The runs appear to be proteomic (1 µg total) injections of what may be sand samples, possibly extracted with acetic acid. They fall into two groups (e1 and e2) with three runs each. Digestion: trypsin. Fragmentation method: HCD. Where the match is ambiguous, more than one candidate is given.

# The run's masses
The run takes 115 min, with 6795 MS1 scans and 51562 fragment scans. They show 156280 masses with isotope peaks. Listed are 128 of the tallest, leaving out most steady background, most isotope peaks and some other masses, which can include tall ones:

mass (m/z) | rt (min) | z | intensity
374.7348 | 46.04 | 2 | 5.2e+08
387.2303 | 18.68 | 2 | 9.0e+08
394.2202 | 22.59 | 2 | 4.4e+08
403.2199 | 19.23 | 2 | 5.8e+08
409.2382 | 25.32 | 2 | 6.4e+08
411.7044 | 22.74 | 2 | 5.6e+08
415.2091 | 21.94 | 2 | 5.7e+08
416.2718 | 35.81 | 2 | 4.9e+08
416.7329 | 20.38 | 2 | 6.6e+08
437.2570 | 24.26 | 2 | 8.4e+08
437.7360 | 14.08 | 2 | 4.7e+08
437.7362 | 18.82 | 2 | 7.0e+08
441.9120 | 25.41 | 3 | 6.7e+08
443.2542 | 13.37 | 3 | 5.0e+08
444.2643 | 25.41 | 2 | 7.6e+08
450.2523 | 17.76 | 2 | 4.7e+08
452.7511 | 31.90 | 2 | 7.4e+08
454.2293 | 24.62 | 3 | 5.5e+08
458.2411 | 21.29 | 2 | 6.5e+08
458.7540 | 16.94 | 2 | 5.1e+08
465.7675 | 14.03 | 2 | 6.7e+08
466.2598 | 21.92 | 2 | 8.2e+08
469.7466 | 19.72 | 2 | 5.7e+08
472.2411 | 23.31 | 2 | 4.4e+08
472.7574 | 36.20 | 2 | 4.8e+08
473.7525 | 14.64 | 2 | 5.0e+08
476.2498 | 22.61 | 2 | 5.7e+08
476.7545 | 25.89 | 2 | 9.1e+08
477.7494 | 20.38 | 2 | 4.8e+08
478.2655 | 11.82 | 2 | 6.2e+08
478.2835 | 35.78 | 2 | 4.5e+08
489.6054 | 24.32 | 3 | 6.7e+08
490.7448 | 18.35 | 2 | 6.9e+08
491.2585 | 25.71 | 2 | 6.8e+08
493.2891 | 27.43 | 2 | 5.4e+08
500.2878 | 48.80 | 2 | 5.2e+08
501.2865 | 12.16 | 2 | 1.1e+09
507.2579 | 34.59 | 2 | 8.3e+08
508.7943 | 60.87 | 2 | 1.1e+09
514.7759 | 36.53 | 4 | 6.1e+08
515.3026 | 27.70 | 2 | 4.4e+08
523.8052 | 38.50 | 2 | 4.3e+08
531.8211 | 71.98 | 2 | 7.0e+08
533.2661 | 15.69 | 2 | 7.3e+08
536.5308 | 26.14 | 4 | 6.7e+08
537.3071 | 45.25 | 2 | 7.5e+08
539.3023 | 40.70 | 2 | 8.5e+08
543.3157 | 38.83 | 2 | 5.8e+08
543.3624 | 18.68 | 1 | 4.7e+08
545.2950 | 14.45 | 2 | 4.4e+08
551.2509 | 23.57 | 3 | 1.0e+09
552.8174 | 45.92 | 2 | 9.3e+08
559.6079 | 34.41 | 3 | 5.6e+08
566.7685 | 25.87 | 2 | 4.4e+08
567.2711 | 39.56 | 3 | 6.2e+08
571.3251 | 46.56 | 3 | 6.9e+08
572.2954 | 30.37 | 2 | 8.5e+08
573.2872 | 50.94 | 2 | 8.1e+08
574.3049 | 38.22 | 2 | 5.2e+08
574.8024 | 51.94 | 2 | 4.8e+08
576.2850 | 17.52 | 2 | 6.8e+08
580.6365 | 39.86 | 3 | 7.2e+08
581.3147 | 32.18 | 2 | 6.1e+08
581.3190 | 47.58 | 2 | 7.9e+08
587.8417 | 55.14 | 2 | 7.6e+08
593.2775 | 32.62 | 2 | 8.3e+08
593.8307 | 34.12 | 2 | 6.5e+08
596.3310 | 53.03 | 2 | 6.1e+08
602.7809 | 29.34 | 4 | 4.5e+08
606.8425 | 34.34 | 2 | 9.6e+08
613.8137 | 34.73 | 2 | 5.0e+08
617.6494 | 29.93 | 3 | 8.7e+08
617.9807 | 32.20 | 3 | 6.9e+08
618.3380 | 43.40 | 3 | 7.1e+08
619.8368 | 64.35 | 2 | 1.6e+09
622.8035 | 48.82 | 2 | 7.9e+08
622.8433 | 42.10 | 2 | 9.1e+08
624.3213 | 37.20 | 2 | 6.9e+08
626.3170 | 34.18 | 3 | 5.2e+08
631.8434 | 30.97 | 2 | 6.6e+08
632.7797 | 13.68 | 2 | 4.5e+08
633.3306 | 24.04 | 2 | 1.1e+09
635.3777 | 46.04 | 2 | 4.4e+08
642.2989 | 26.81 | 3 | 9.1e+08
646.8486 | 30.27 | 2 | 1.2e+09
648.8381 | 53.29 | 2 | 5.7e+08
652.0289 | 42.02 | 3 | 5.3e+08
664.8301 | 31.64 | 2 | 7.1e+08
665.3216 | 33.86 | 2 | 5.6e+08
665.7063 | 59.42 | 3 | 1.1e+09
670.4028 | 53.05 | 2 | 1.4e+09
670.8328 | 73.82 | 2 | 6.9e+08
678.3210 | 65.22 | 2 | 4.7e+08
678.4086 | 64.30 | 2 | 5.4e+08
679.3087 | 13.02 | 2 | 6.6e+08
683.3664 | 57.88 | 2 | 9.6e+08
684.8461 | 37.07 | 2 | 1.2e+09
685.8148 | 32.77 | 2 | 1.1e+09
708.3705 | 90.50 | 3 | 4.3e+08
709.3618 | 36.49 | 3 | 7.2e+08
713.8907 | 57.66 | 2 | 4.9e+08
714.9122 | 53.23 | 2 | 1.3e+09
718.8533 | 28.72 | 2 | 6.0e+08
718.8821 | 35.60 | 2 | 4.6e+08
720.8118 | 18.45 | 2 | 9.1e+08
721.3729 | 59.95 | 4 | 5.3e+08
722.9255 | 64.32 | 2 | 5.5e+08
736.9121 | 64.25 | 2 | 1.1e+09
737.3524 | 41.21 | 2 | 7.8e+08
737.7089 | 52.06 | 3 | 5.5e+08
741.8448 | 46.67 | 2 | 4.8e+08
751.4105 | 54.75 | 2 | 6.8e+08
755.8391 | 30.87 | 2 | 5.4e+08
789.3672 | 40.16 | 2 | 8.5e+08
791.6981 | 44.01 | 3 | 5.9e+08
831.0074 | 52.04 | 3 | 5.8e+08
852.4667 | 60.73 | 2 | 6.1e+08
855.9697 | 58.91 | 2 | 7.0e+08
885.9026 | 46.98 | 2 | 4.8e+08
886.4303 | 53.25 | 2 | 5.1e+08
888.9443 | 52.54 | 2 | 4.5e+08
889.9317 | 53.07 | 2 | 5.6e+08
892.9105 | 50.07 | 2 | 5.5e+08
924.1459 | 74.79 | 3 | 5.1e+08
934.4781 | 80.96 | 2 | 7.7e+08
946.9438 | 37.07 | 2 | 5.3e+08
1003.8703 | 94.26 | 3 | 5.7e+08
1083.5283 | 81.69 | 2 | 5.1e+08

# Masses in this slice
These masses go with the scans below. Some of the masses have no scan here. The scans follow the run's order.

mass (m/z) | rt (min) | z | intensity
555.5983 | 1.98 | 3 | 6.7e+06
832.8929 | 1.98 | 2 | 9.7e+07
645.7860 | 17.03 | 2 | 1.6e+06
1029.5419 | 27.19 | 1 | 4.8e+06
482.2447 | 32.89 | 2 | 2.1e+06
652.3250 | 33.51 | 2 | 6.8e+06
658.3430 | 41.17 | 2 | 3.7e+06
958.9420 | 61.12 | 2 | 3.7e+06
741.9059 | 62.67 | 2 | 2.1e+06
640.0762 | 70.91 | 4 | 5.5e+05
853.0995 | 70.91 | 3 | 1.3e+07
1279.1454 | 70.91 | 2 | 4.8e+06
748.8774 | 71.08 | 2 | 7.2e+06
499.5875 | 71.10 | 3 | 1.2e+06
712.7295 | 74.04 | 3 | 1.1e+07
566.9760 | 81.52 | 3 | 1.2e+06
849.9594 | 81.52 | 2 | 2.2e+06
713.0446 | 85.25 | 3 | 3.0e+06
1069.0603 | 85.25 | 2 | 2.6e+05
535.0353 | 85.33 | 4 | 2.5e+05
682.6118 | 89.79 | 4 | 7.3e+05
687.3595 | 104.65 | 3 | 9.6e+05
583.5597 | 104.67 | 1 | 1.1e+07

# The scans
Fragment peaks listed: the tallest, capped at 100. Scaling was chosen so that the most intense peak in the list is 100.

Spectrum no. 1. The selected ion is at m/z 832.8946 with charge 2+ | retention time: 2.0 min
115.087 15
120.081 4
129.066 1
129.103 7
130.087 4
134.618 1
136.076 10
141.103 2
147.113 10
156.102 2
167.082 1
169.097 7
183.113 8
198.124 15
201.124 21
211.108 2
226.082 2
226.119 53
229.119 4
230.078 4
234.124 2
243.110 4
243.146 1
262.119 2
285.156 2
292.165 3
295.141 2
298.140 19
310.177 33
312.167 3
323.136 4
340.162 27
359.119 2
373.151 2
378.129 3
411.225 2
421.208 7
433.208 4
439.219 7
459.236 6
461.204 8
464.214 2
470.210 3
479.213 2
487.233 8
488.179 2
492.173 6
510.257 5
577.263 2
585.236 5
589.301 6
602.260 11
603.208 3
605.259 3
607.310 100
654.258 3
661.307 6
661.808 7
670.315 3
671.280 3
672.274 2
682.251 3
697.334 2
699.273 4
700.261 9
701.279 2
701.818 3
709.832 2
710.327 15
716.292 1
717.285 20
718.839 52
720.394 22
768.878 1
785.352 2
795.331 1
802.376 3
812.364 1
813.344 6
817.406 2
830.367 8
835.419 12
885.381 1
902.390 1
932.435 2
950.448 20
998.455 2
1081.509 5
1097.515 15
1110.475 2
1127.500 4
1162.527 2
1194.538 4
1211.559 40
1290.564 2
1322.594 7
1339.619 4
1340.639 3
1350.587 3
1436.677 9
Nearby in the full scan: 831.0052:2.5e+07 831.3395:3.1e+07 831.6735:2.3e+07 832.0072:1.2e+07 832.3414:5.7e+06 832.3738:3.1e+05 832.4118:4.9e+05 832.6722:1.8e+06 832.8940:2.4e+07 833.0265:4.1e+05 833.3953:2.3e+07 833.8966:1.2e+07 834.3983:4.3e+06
Possible identities:
1) EVPQNFDDIPAEYK: 99%
Fragment ions: {"120.081": "imm. F", "129.103": "y1-H2O", "130.087": "y1-NH3", "136.076": "imm. Y", "141.103": "internal PA-CO", "147.113": "y1", "169.097": "internal PA", "198.124": "internal PQ-CO", "201.124": "a2", "211.108": "b2-H2O", "226.119": "internal PQ", "229.119": "b2", "234.124": "internal NF-CO", "243.110": "internal QN", "262.119": "internal NF", "292.165": "y2-H2O", "298.140": "internal PAE", "310.177": "y2", "340.162": "internal PQN", "378.129": "internal FDD", "411.225": "internal IPAE", "421.208": "y3-H2O", "439.219": "y3", "461.204": "internal PAEY", "487.233": "internal PQNF", "492.173": "internal NFDD", "510.257": "y4", "589.301": "y5-H2O", "602.260": "internal PQNFD", "607.310": "y5", "661.307": "y11-H2O++", "661.808": "y11-H2O++ isotope", "670.315": "y11++", "697.334": "b6-H2O", "709.832": "y12-H2O++", "710.327": "y12-NH3++", "717.285": "internal PQNFDD", "718.839": "y12++", "720.394": "y6", "802.376": "a7", "812.364": "b7-H2O", "813.344": "b7-NH3", "817.406": "y7-H2O", "830.367": "b7", "835.419": "y7", "932.435": "y8-H2O", "950.448": "y8", "1097.515": "y9", "1194.538": "y10-NH3", "1211.559": "y10", "1322.594": "y11-NH3", "1339.619": "y11", "1436.677": "y12"}

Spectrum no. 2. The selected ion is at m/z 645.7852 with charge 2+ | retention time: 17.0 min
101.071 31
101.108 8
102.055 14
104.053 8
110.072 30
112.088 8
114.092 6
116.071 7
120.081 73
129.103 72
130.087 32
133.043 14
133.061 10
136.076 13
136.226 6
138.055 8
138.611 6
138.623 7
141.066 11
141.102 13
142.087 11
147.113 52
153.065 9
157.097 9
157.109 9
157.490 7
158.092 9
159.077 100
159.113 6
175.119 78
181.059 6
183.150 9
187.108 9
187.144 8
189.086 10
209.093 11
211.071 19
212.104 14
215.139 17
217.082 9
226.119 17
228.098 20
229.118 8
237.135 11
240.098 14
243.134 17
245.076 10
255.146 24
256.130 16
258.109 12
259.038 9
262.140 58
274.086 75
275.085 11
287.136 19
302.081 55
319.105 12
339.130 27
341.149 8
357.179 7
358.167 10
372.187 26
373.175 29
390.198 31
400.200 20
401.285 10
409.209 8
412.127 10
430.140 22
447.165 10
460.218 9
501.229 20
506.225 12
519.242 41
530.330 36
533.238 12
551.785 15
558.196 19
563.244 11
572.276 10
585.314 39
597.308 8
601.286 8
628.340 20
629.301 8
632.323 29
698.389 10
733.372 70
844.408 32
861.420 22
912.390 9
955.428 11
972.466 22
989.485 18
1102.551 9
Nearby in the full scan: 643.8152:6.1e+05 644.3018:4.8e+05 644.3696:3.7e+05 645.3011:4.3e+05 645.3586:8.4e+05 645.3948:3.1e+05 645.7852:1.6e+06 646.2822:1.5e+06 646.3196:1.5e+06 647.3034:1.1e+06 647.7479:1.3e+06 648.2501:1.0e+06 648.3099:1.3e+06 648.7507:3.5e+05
Possible identities:
1) [+26.0157]-DC[+57.0215]QQTLEQDK: 90%
Fragment ions: {"101.071": "imm. Q", "101.108": "imm. K", "102.055": "imm. E", "129.103": "y1-H2O", "130.087": "y1-NH3", "133.043": "imm. C(cam)", "147.113": "y1", "262.140": "y2", "274.086": "a2", "302.081": "b2", "372.187": "y3-H2O", "373.175": "y3-NH3", "390.198": "y3", "412.127": "b3-H2O", "430.140": "b3", "501.229": "y4-H2O", "519.242": "y4", "558.196": "b4", "632.323": "y5", "733.372": "y6", "844.408": "y7-NH3", "861.420": "y7", "972.466": "y8-NH3", "989.485": "y8"}

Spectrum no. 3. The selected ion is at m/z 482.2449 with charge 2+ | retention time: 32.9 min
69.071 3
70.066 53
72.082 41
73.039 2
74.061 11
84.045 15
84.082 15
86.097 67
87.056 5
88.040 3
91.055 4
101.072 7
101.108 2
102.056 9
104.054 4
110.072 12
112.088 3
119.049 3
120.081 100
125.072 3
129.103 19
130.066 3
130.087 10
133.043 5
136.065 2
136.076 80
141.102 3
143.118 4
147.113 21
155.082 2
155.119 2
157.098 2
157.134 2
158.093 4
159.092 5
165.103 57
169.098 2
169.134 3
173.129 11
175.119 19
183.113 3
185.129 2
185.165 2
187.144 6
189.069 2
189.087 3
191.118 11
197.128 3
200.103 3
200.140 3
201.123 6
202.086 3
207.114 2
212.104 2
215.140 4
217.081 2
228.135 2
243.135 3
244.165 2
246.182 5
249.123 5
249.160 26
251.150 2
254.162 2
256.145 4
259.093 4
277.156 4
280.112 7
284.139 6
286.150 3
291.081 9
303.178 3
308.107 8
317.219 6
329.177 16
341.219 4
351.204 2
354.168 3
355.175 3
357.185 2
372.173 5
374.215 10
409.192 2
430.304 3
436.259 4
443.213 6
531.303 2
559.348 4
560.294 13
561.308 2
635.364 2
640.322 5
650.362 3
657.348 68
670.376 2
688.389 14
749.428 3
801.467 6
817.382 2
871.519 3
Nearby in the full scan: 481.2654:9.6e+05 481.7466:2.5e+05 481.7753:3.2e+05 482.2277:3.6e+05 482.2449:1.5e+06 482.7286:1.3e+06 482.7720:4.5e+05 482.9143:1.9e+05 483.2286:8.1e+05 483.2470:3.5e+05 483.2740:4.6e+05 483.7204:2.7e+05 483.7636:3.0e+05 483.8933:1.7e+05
Possible identities:
1) TLNMEEVK: 95%
Fragment ions: {"72.082": "imm. V", "74.061": "a1", "84.045": "imm. E-H2O", "84.082": "imm. K-NH3", "86.097": "imm. L/I", "87.056": "imm. N", "101.108": "imm. K", "102.056": "imm. E", "104.054": "imm. M", "129.103": "y1-H2O", "130.087": "y1-NH3", "147.113": "y1", "187.144": "a2", "197.128": "b2-H2O", "215.140": "b2", "246.182": "y2", "817.382": "b7"}
Likely interfering peptide: YLEEIAVK, charge 2, m/z 482.77; its peaks: b2 277.156, y3 317.219, y4 430.304, y5 559.348, y6 688.389

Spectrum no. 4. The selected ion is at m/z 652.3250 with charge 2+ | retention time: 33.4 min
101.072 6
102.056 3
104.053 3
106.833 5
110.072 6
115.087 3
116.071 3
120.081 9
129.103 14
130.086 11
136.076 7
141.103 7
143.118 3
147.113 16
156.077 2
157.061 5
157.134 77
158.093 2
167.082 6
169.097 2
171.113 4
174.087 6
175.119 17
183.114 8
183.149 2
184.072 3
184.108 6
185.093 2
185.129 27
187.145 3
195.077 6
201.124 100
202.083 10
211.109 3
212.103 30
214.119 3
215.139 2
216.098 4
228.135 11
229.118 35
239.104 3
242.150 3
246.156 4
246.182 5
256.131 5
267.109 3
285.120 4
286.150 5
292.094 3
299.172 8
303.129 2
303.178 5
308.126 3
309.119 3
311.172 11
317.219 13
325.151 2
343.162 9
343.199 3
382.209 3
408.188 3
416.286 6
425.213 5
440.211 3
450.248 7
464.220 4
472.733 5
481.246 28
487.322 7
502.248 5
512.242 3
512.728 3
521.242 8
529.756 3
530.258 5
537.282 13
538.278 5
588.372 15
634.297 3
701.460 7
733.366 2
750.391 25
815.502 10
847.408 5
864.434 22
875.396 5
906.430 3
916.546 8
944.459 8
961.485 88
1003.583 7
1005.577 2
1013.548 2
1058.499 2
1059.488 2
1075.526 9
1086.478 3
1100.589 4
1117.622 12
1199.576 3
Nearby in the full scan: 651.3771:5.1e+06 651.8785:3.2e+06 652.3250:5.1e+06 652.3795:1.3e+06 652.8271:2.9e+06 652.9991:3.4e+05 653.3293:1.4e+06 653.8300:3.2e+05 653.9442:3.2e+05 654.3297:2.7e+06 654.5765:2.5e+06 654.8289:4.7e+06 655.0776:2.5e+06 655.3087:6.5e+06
Possible identities:
1) DLNPNVNSFQR: 99%
Fragment ions: {"101.072": "imm. Q", "120.081": "imm. F", "158.093": "y1-NH3", "174.087": "internal NS-CO", "175.119": "y1", "184.072": "internal NS-H2O", "184.108": "internal NP-CO", "201.124": "a2", "202.083": "internal NS", "211.109": "b2-H2O", "212.103": "internal NP", "214.119": "internal NV", "228.135": "internal LN", "229.118": "b2", "286.150": "y2-NH3", "303.178": "y2", "311.172": "internal PNV", "325.151": "b3-H2O", "343.162": "b3", "425.213": "internal NPNV", "440.211": "b4", "450.248": "y3", "472.733": "y8-NH3++", "481.246": "y8++", "529.756": "y9-NH3++", "537.282": "y4", "634.297": "y5-NH3", "733.366": "y6-NH3", "750.391": "y6", "847.408": "y7-NH3", "864.434": "y7", "944.459": "y8-NH3", "961.485": "y8", "1058.499": "y9-NH3", "1075.526": "y9"}
Likely interfering peptide: AINSTNLTAVAVK, charge 2, m/z 651.38; its peaks: y1 147.113, b2 185.129, y2 246.182, b3 299.172, y3 317.219, y4 416.286, y5 487.322, y6 588.372, y7 701.460, y8 815.502, y9 916.546, y10 1003.583, y11 1117.622

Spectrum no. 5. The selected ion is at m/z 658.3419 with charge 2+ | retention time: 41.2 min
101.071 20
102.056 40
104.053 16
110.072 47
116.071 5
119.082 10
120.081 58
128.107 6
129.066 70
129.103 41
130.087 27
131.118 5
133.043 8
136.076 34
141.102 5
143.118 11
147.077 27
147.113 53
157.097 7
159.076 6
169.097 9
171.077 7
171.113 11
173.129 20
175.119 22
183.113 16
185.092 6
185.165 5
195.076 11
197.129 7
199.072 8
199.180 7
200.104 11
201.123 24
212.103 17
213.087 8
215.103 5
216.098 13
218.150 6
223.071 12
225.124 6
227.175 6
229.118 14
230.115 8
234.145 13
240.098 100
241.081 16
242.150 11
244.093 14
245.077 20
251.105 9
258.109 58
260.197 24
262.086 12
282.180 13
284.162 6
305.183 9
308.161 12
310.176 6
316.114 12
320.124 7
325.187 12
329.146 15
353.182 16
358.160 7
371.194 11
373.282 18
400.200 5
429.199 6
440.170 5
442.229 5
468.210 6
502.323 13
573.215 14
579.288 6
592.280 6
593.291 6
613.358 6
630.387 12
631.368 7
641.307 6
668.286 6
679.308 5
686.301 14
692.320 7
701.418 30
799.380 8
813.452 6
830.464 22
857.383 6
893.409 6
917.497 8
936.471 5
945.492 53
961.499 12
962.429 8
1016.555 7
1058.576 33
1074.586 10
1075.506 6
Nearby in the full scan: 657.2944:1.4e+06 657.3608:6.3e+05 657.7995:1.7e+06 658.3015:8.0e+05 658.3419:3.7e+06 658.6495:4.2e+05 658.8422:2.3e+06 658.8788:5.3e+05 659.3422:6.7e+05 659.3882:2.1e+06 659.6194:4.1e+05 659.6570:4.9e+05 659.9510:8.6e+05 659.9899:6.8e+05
Possible identities:
1) EQIDEAQELLK: 99%
Fragment ions: {"101.071": "imm. Q", "102.056": "a1", "129.103": "y1-H2O", "130.087": "y1-NH3", "147.113": "y1", "230.115": "a2", "240.098": "b2-H2O", "241.081": "b2-NH3", "258.109": "b2", "260.197": "y2", "316.114": "internal DEA", "329.146": "internal EAQ", "353.182": "b3-H2O", "358.160": "internal IDE", "371.194": "b3", "373.282": "y3", "429.199": "internal IDEA", "442.229": "internal AQEL", "468.210": "b4-H2O", "502.323": "y4", "613.358": "y5-NH3", "630.387": "y5", "668.286": "b6-H2O", "686.301": "b6", "701.418": "y6", "830.464": "y7", "945.492": "y8", "1058.576": "y9"}

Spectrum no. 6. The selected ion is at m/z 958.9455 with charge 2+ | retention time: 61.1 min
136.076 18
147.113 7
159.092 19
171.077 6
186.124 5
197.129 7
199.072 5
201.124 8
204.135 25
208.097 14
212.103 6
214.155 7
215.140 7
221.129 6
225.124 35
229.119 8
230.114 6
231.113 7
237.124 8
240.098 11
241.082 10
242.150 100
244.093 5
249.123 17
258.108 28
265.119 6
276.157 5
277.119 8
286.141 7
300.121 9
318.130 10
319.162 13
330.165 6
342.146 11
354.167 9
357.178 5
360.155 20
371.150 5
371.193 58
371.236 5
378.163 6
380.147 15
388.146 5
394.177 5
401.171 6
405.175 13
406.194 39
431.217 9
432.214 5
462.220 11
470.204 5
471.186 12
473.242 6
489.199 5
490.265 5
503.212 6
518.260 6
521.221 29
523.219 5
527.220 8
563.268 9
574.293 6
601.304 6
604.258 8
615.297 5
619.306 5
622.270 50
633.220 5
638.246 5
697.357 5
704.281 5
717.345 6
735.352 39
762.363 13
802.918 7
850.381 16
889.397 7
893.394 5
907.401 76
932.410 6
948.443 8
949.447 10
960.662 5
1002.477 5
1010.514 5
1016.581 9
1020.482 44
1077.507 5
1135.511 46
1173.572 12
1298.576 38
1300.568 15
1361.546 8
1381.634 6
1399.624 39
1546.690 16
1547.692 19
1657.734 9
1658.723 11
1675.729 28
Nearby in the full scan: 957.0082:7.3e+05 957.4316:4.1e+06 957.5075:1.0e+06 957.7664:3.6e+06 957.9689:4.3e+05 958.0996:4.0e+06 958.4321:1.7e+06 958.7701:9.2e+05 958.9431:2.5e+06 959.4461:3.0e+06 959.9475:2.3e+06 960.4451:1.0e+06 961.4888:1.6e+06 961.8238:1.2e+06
Possible identities:
1) LQEFTYDLGDLTDSDGK: 99%
Fragment ions: {"136.076": "imm. Y", "147.113": "y1", "186.124": "y2-H2O", "197.129": "internal LT-H2O", "201.124": "internal DL-CO", "204.135": "y2", "214.155": "a2", "215.140": "internal LT", "221.129": "internal FT-CO", "225.124": "b2-NH3", "229.119": "internal DL", "230.114": "internal QE-CO", "231.113": "internal FT-H2O", "237.124": "internal TY-CO", "240.098": "internal QE-H2O", "242.150": "b2", "249.123": "internal FT", "258.108": "internal QE", "265.119": "internal TY", "277.119": "internal EF", "286.141": "internal DLG", "319.162": "y3", "330.165": "internal DLT", "354.167": "b3-NH3", "360.155": "internal EFT-H2O", "371.193": "b3", "378.163": "internal EFT", "380.147": "internal TYD", "405.175": "internal QEF", "406.194": "y4", "490.265": "a4", "503.212": "y5-H2O", "518.260": "b4", "521.221": "y5", "601.304": "b5-H2O", "604.258": "y6-H2O", "619.306": "b5", "622.270": "y6", "717.345": "y7-H2O", "735.352": "y7", "850.381": "y8", "889.397": "y9-H2O", "893.394": "y16-H2O++", "907.401": "y9", "1002.477": "y10-H2O", "1020.482": "y10", "1135.511": "y11", "1298.576": "y12", "1399.624": "y13", "1546.690": "y14", "1547.692": "y14 isotope", "1657.734": "y15-H2O", "1658.723": "y15-NH3", "1675.729": "y15"}
Likely interfering peptide: TSELVYNQESEWAEQQWAQTGEEK, charge 3, m/z 957.43; its peaks: y2 276.157, b3 318.130, b4 431.217, y4 462.220, y5 563.268, y7 762.363, y8 948.443

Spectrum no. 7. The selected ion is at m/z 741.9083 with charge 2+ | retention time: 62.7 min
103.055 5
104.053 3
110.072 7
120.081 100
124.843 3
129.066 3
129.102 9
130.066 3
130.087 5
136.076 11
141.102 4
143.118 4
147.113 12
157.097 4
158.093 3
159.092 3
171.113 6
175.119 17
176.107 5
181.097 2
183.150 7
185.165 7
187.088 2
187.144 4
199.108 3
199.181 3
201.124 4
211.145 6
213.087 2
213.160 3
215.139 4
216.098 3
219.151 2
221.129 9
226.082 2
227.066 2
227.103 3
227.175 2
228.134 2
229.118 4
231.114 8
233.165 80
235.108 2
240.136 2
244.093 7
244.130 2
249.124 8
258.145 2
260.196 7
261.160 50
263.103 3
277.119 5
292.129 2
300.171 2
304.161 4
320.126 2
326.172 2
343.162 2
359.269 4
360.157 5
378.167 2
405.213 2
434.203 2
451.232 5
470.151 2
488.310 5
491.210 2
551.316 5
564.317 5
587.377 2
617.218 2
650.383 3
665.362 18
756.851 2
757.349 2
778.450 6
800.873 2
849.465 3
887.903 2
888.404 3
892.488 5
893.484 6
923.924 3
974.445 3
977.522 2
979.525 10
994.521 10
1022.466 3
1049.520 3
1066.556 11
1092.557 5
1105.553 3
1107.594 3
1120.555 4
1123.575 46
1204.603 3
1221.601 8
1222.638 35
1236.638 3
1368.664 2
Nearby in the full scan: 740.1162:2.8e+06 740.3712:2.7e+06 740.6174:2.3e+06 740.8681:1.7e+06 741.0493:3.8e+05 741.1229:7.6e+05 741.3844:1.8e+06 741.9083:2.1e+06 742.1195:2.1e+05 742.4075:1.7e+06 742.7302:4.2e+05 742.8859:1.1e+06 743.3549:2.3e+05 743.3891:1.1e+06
Possible identities:
1) FLVGSSNITLFER: 90%
Fragment ions: {"120.081": "imm. F", "129.102": "internal VG-CO", "157.097": "internal VG", "158.093": "y1-NH3", "175.119": "y1", "185.165": "internal LV-CO", "187.144": "internal IT-CO", "213.160": "internal LV", "215.139": "internal IT", "228.134": "internal NI", "233.165": "a2", "244.130": "internal VGS", "249.124": "internal FE-CO", "261.160": "b2", "277.119": "internal FE", "304.161": "y2", "434.203": "y3-NH3", "451.232": "y3", "564.317": "y4", "665.362": "y5", "778.450": "y6", "892.488": "y7", "979.525": "y8", "1049.520": "y9-NH3", "1066.556": "y9", "1105.553": "y10-H2O", "1123.575": "y10", "1222.638": "y11"}
Likely interfering peptide: IFEDQDFVEVLK, charge 2, m/z 741.38; its peaks: y1 147.113, y2 260.196, y3 359.269, y4 488.310, y5 587.377, y9 1092.557, y10 1221.601, y11 1368.664

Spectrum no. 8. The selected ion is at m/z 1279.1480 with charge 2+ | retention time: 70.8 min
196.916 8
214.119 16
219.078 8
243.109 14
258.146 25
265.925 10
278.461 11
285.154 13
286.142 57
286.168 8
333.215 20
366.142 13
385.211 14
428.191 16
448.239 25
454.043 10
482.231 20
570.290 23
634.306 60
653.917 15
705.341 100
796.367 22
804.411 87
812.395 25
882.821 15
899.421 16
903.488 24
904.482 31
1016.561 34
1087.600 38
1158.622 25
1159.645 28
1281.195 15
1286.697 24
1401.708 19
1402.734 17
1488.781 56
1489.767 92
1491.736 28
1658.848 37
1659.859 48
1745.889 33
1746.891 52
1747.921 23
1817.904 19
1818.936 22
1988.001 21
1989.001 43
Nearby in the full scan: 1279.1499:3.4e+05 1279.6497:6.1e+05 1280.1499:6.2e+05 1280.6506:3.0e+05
Possible identities:
1) DGLVNAGNASGISDGAAALVVAGEDSVK: 99%
Fragment ions: {"214.119": "internal VN", "243.109": "internal NAG", "258.146": "a3", "285.154": "internal VNA", "286.142": "b3", "333.215": "y3", "385.211": "b4", "448.239": "y4", "482.231": "b5-NH3", "570.290": "b6", "634.306": "y6", "705.341": "y7", "804.411": "y8", "812.395": "b9", "899.421": "b10", "903.488": "y9", "1016.561": "y10", "1087.600": "y11", "1158.622": "y12", "1286.697": "y14", "1401.708": "y15", "1488.781": "y16", "1658.848": "y18", "1659.859": "y18 isotope", "1745.889": "y19", "1746.891": "y19 isotope", "1988.001": "y22", "1989.001": "y22 isotope"}

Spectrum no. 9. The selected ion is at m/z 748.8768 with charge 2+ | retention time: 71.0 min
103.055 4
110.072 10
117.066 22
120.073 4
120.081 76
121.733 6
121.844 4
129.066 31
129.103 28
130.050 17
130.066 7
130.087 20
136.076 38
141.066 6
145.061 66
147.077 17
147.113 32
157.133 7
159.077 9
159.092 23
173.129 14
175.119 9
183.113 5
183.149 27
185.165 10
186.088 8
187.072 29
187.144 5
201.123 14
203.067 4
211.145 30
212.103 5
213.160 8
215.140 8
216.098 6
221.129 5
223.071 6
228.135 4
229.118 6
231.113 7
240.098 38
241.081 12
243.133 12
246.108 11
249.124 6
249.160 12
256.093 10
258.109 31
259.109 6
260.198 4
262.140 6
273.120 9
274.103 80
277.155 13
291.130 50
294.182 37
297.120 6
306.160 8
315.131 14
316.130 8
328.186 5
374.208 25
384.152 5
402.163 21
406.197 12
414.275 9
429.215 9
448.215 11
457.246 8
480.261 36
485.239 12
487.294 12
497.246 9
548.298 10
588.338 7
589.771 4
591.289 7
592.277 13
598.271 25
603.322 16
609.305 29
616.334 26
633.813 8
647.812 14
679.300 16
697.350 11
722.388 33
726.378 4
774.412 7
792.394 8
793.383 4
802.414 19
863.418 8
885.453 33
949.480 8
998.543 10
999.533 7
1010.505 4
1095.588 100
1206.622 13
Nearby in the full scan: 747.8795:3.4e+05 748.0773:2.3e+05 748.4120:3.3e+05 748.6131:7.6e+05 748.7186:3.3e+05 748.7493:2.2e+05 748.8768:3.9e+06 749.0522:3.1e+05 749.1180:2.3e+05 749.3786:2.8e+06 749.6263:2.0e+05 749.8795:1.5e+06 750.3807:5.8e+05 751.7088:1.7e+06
Possible identities:
1) SGEQPLYLEWFK: 99%
Fragment ions: {"117.066": "a2", "120.081": "imm. F", "129.103": "y1-H2O", "130.087": "y1-NH3", "136.076": "imm. Y", "145.061": "b2", "147.113": "y1", "159.077": "internal GE-CO", "159.092": "imm. W", "183.149": "internal PL-CO", "187.072": "internal GE", "211.145": "internal PL", "215.140": "internal LE-CO", "240.098": "internal EQ-H2O", "243.133": "internal LE", "246.108": "a3", "256.093": "b3-H2O", "258.109": "internal EQ", "274.103": "b3", "277.155": "y2-NH3", "294.182": "y2", "297.120": "internal GEQ-H2O", "315.131": "internal GEQ", "316.130": "internal EW", "374.208": "internal PLY", "384.152": "b4-H2O", "402.163": "b4", "406.197": "internal YLE", "429.215": "internal LEW", "480.261": "y3", "487.294": "internal PLYL", "548.298": "y8++", "591.289": "y4-H2O", "592.277": "y4-NH3", "603.322": "y9-H2O++", "609.305": "y4", "616.334": "internal PLYLE", "722.388": "y5", "802.414": "internal PLYLEW", "885.453": "y6", "998.543": "y7", "1095.588": "y8", "1206.622": "y9-NH3"}

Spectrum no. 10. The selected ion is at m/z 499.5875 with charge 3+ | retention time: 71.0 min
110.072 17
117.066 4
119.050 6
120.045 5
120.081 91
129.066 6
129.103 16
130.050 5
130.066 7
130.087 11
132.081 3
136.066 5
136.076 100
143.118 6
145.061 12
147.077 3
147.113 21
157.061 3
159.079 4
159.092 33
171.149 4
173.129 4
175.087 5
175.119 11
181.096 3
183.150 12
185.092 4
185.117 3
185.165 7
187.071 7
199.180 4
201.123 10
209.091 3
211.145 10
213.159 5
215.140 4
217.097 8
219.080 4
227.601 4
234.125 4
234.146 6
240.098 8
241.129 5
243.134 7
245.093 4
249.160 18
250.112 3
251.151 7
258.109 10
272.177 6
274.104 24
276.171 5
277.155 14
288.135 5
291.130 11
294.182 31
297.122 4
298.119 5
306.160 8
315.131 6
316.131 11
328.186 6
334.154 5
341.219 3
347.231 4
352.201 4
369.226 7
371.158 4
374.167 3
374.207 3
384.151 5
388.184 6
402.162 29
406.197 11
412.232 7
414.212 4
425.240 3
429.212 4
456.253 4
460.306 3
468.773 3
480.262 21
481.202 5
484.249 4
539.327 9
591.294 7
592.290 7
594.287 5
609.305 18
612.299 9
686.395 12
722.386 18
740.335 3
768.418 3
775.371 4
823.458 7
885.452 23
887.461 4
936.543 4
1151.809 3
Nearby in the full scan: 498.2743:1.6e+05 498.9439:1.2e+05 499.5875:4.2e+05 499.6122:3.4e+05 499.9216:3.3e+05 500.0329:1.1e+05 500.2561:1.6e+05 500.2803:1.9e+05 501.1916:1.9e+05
The same neutral mass as scan 9, in a different charge state and at about the same time. Recurring here: scan 9's b3, b4, y1, y2, y3, y4, y5 and y6.
Possible identities:
1) SGEQPLYLEWFK: 99%
Fragment ions: {"117.066": "a2", "120.081": "imm. F", "129.103": "y1-H2O", "130.087": "y1-NH3", "136.076": "imm. Y", "145.061": "b2", "147.113": "y1", "159.092": "imm. W", "183.150": "internal PL-CO", "187.071": "internal GE", "211.145": "internal PL", "215.140": "internal LE-CO", "240.098": "internal EQ-H2O", "243.134": "internal LE", "258.109": "internal EQ", "274.104": "b3", "276.171": "y2-H2O", "277.155": "y2-NH3", "288.135": "internal EW-CO", "294.182": "y2", "297.122": "internal GEQ-H2O", "298.119": "internal EW-H2O", "306.160": "internal WF-CO", "315.131": "internal GEQ", "316.131": "internal EW", "334.154": "internal WF", "374.167": "a4", "374.207": "internal PLY", "384.151": "b4-H2O", "388.184": "internal YLE-H2O", "402.162": "b4", "406.197": "internal YLE", "429.212": "internal LEW", "480.262": "y3", "481.202": "b5-H2O", "591.294": "y4-H2O", "594.287": "b6-H2O", "609.305": "y4", "612.299": "b6", "722.386": "y5", "885.452": "y6"}

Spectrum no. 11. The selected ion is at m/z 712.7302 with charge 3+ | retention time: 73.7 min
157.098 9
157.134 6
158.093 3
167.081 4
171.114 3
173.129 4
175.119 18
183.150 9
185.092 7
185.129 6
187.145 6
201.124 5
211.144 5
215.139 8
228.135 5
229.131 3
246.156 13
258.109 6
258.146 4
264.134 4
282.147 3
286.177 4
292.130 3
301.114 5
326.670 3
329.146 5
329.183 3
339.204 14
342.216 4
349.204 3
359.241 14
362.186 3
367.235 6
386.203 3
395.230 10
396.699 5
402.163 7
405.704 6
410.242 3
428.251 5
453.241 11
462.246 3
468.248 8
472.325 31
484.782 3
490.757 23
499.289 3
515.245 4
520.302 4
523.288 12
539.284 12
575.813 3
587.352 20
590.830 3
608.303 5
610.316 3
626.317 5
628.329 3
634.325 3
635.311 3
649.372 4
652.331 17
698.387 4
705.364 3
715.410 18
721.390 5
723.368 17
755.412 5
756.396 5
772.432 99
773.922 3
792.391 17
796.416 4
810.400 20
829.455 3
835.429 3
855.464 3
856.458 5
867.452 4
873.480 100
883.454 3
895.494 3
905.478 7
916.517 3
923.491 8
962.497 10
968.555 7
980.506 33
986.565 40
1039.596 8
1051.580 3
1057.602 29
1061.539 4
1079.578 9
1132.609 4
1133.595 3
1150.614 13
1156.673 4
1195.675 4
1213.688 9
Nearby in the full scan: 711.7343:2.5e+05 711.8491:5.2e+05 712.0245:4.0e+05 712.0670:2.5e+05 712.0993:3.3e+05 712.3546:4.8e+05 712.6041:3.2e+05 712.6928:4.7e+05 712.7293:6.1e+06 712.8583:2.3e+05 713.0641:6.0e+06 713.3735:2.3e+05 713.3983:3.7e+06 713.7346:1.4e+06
Possible identities:
1) PSPIQEASIGVALTGQDILAR: 99%
Fragment ions: {"157.098": "a2", "157.134": "internal AL-CO", "158.093": "y1-NH3", "167.081": "b2-H2O", "171.114": "internal IG", "173.129": "internal SI-CO", "175.119": "y1", "183.150": "internal PI-CO", "185.092": "b2", "185.129": "internal AL", "187.145": "internal LT-CO", "201.124": "internal SI", "211.144": "internal PI", "215.139": "internal LT", "228.135": "internal GVA", "229.131": "y2-NH3", "246.156": "y2", "258.109": "internal QE", "258.146": "internal SIG", "264.134": "b3-H2O", "282.147": "b3", "286.177": "internal ALT", "301.114": "internal GQD", "329.146": "internal QEA", "329.183": "internal ASIG", "339.204": "internal PIQ", "342.216": "y3-NH3", "349.204": "y6-H2O++", "359.241": "y3", "367.235": "a4", "395.230": "b4", "402.163": "internal TGQD", "468.248": "internal PIQE", "472.325": "y4", "484.782": "y9-H2O++", "520.302": "y10-H2O++", "523.288": "b5", "539.284": "internal PIQEA", "587.352": "y5", "626.317": "internal PIQEAS", "634.325": "b6-H2O", "635.311": "b6-NH3", "652.331": "b6", "698.387": "y6-NH3", "705.364": "b7-H2O", "715.410": "y6", "723.368": "b7", "755.412": "y7-NH3", "772.432": "y7", "792.391": "b8-H2O", "810.400": "b8", "855.464": "y8-H2O", "856.458": "y8-NH3", "873.480": "y8", "895.494": "a9", "905.478": "b9-H2O", "923.491": "b9", "962.497": "b10-H2O", "968.555": "y9-H2O", "980.506": "b10", "986.565": "y9", "1039.596": "y10-H2O", "1051.580": "a11", "1057.602": "y10", "1079.578": "b11", "1132.609": "b12-H2O", "1133.595": "b12-NH3", "1150.614": "b12", "1156.673": "y11", "1195.675": "y12-H2O", "1213.688": "y12"}

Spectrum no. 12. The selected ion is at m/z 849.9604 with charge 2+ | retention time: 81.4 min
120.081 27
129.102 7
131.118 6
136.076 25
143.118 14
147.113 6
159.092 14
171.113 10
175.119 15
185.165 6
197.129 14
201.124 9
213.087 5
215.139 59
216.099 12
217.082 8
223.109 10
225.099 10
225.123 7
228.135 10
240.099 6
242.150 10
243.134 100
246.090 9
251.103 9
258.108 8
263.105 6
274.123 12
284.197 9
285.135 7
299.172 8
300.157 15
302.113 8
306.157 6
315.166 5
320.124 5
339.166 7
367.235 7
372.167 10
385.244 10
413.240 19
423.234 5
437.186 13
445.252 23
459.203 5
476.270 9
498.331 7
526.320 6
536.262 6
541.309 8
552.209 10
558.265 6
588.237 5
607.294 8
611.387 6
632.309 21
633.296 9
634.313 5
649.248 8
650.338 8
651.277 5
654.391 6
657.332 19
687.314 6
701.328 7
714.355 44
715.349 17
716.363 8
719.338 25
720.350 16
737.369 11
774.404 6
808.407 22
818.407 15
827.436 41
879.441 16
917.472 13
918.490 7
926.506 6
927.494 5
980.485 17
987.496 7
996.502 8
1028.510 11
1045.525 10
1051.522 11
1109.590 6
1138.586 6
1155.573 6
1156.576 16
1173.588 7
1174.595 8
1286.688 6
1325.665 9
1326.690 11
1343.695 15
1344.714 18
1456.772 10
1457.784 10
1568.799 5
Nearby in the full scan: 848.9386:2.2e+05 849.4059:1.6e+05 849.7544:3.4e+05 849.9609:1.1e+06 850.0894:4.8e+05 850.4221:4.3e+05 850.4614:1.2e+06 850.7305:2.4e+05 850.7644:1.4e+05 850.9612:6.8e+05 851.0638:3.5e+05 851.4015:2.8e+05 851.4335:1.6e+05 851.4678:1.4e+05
Possible identities:
1) IELGLQQVVSHFSEL: 99%
Fragment ions: {"120.081": "imm. F", "215.139": "a2", "225.123": "b2-H2O", "243.134": "b2", "284.197": "internal LGL", "299.172": "internal GLQ", "300.157": "internal ELG", "372.167": "internal SHF", "385.244": "a4", "413.240": "b4", "423.234": "internal VVSH", "459.203": "internal SHFS", "498.331": "a5", "526.320": "b5", "632.309": "y5", "654.391": "b6", "701.328": "y6-H2O", "719.338": "y6", "818.407": "y7", "917.472": "y8", "1028.510": "y9-NH3", "1045.525": "y9", "1155.573": "y10-H2O", "1156.576": "y10-NH3", "1173.588": "y10", "1174.595": "y10 isotope", "1286.688": "y11", "1325.665": "y12-H2O", "1326.690": "y12-NH3", "1343.695": "y12", "1456.772": "y13", "1457.784": "y13 isotope", "1568.799": "y14-NH3"}

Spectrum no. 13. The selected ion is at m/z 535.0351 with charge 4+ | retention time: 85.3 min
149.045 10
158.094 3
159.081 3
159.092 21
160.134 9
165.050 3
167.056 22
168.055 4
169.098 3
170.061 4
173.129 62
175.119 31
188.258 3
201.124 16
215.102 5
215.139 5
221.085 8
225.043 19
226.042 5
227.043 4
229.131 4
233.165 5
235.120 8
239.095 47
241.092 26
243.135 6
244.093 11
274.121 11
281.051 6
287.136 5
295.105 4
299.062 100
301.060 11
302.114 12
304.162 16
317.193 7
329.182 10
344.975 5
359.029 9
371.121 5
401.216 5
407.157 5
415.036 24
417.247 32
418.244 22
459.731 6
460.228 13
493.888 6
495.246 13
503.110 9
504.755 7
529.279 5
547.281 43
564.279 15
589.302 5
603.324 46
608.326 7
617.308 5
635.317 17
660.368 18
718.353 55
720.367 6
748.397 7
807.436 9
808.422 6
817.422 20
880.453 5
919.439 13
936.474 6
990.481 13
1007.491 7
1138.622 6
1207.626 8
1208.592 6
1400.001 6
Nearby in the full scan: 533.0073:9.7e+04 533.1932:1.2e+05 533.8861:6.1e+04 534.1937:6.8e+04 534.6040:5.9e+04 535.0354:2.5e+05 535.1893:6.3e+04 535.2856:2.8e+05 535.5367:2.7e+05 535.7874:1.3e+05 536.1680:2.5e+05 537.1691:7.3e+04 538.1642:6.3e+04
Possible identities:
1) TVQMIPHLTDAIVDWIER: 99%
Fragment ions: {"158.094": "y1-NH3", "159.092": "imm. W", "173.129": "a2", "175.119": "y1", "201.124": "b2", "287.136": "y2-NH3", "304.162": "y2", "329.182": "b3", "417.247": "y3", "460.228": "b4", "564.279": "internal PHLTD", "603.324": "y4", "635.317": "internal PHLTDA", "718.353": "y5", "817.422": "y6", "1207.626": "b11"}

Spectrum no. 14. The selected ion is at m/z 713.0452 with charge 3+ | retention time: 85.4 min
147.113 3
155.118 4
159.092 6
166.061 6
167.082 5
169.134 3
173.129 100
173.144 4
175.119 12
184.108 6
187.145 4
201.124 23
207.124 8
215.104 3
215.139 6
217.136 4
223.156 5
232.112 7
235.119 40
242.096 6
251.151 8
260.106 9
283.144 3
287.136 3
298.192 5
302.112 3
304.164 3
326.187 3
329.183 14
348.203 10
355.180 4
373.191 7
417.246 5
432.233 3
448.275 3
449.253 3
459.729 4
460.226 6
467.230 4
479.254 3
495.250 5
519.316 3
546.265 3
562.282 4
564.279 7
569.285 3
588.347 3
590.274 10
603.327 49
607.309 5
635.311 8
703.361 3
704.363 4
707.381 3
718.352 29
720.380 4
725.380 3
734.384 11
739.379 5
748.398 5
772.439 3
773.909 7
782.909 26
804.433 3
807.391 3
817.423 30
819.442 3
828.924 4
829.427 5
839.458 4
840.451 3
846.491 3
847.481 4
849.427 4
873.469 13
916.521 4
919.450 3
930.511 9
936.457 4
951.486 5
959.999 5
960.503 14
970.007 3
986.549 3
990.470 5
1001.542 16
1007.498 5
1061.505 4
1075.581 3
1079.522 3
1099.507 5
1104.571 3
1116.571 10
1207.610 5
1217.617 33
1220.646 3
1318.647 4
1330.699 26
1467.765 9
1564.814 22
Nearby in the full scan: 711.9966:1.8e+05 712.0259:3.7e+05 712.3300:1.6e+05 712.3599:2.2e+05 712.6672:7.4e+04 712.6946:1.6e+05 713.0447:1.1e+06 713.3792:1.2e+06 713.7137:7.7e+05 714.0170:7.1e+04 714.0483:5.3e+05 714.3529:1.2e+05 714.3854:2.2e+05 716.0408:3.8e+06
Same neutral mass as scan 13, in a different charge state and at about the same time. Recurring here: scan 13's b4, b11, y1, y2, y3, y4, y5 and y6.
Possible identities:
1) TVQMIPHLTDAIVDWIER: 99%
Fragment ions: {"159.092": "imm. W", "173.129": "a2", "175.119": "y1", "187.145": "internal LT-CO", "201.124": "b2", "207.124": "internal PH-CO", "215.104": "internal VD", "215.139": "internal LT", "223.156": "internal HL-CO", "232.112": "internal QM-CO", "235.119": "internal PH", "251.151": "internal HL", "260.106": "internal QM", "287.136": "y2-NH3", "302.112": "internal DW", "304.164": "y2", "329.183": "b3", "348.203": "internal IPH", "373.191": "internal QMI", "417.246": "y3", "449.253": "internal PHLT", "460.226": "b4", "564.279": "internal PHLTD", "603.327": "y4", "635.311": "internal PHLTDA", "718.352": "y5", "725.380": "y12-H2O++", "734.384": "y12++", "773.909": "y13-H2O++", "782.909": "y13++", "817.423": "y6", "839.458": "y14++", "930.511": "y7", "959.999": "y16-H2O++", "1001.542": "y8", "1116.571": "y9", "1207.610": "b11", "1217.617": "y10", "1330.699": "y11", "1467.765": "y12", "1564.814": "y13"}

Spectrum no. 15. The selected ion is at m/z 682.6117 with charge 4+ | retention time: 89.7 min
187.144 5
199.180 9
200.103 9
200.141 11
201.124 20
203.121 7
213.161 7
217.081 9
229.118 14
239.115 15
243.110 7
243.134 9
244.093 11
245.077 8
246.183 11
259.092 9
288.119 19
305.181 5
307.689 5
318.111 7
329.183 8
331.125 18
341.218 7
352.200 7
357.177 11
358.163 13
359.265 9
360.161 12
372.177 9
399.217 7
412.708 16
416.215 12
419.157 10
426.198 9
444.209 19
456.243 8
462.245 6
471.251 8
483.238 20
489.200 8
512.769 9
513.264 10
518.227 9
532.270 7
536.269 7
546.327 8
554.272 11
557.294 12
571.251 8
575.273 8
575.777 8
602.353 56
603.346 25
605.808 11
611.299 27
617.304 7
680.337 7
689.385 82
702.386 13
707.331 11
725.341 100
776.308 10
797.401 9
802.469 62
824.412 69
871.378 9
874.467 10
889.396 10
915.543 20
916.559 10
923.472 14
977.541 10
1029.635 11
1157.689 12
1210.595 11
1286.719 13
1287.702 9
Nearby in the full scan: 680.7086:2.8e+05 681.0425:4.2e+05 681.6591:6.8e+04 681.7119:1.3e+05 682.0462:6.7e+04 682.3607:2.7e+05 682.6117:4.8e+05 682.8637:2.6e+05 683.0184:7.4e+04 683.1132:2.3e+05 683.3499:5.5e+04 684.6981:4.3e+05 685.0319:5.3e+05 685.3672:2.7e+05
Possible identities:
1) HTIMAGNVVTGEMVEELILSGADIVK isolated at M+1: 99%
Fragment ions: {"201.124": "internal VT", "213.161": "internal IV", "229.118": "internal VE", "239.115": "b2", "243.110": "internal AGN", "243.134": "internal EL", "244.093": "internal GAD", "246.183": "y2", "259.092": "internal EE", "288.119": "internal TGE", "318.111": "internal GEM", "329.183": "internal LSGA", "331.125": "internal SGAD", "352.200": "b3", "357.177": "internal GADI", "358.163": "internal VEE", "359.265": "y3", "360.161": "internal EMV", "372.177": "internal EEL", "412.708": "b8++", "462.245": "b9++", "483.238": "b4", "489.200": "internal EMVE", "512.769": "b10++", "532.270": "b11-H2O++", "536.269": "b5-H2O", "554.272": "b5", "602.353": "y6", "605.808": "b12++", "611.299": "b6", "689.385": "y7", "707.331": "b7-H2O", "725.341": "b7", "802.469": "y8", "824.412": "b8", "915.543": "y9", "923.472": "b9", "1157.689": "y11", "1210.595": "b12", "1286.719": "y12"}

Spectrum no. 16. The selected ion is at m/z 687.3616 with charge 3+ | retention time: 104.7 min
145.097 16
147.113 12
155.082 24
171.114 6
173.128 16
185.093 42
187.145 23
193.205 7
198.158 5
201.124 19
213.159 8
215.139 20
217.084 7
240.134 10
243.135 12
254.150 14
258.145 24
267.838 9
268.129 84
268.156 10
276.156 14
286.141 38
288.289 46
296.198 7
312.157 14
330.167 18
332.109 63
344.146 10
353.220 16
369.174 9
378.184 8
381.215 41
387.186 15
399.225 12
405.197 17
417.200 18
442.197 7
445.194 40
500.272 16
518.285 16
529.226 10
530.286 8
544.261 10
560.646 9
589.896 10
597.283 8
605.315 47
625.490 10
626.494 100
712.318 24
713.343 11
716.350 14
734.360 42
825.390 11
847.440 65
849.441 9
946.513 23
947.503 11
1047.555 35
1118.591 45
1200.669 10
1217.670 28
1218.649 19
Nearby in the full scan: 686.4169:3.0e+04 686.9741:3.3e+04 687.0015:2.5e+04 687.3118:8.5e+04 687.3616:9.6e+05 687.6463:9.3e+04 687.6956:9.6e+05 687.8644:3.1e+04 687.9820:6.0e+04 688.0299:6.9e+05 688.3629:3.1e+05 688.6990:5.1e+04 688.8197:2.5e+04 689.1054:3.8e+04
Possible identities:
1) [+42.0106]-AATITDDIVATVLESIEEK: 99%
Fragment ions: {"147.113": "y1", "171.114": "internal VA", "173.128": "internal TV-CO", "185.093": "b2", "187.145": "internal TI-CO", "201.124": "internal TV", "213.159": "internal IV", "215.139": "internal TI", "217.084": "internal TD", "243.135": "internal LE", "258.145": "a3", "268.129": "b3-H2O", "276.156": "y2", "286.141": "b3", "312.157": "internal ITD-H2O", "330.167": "internal ITD", "332.109": "internal TDD", "344.146": "internal DDI", "381.215": "b4-H2O", "387.186": "y3-H2O", "399.225": "b4", "405.197": "y3", "445.194": "internal ITDD", "500.272": "b5", "518.285": "y4", "597.283": "b6-H2O", "605.315": "y5", "712.318": "b7-H2O", "716.350": "y6-H2O", "734.360": "y6", "847.440": "y7", "946.513": "y8", "1047.555": "y9", "1118.591": "y10", "1217.670": "y11"}

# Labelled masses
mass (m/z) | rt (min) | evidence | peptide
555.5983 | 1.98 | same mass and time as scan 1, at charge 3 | EVPQNFDDIPAEYK
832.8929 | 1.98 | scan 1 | EVPQNFDDIPAEYK
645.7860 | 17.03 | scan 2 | [+26.0157]-DC[+57.0215]QQTLEQDK
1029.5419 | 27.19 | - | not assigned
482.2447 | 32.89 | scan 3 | TLNMEEVK
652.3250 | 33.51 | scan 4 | DLNPNVNSFQR
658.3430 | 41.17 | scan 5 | EQIDEAQELLK
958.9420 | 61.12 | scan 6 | LQEFTYDLGDLTDSDGK
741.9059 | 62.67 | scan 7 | FLVGSSNITLFER
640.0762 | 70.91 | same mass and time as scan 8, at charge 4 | DGLVNAGNASGISDGAAALVVAGEDSVK
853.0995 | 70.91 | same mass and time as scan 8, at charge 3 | DGLVNAGNASGISDGAAALVVAGEDSVK
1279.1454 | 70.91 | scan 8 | DGLVNAGNASGISDGAAALVVAGEDSVK
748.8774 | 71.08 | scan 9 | SGEQPLYLEWFK
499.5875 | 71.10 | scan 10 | SGEQPLYLEWFK
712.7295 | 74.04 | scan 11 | PSPIQEASIGVALTGQDILAR
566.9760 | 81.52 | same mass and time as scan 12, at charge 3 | IELGLQQVVSHFSEL
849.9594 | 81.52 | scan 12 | IELGLQQVVSHFSEL
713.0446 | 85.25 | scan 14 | TVQMIPHLTDAIVDWIER
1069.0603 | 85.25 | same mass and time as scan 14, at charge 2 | TVQMIPHLTDAIVDWIER
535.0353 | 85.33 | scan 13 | TVQMIPHLTDAIVDWIER
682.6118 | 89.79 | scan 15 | HTIMAGNVVTGEMVEELILSGADIVK isolated at M+1
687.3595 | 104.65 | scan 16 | [+42.0106]-AATITDDIVATVLESIEEK
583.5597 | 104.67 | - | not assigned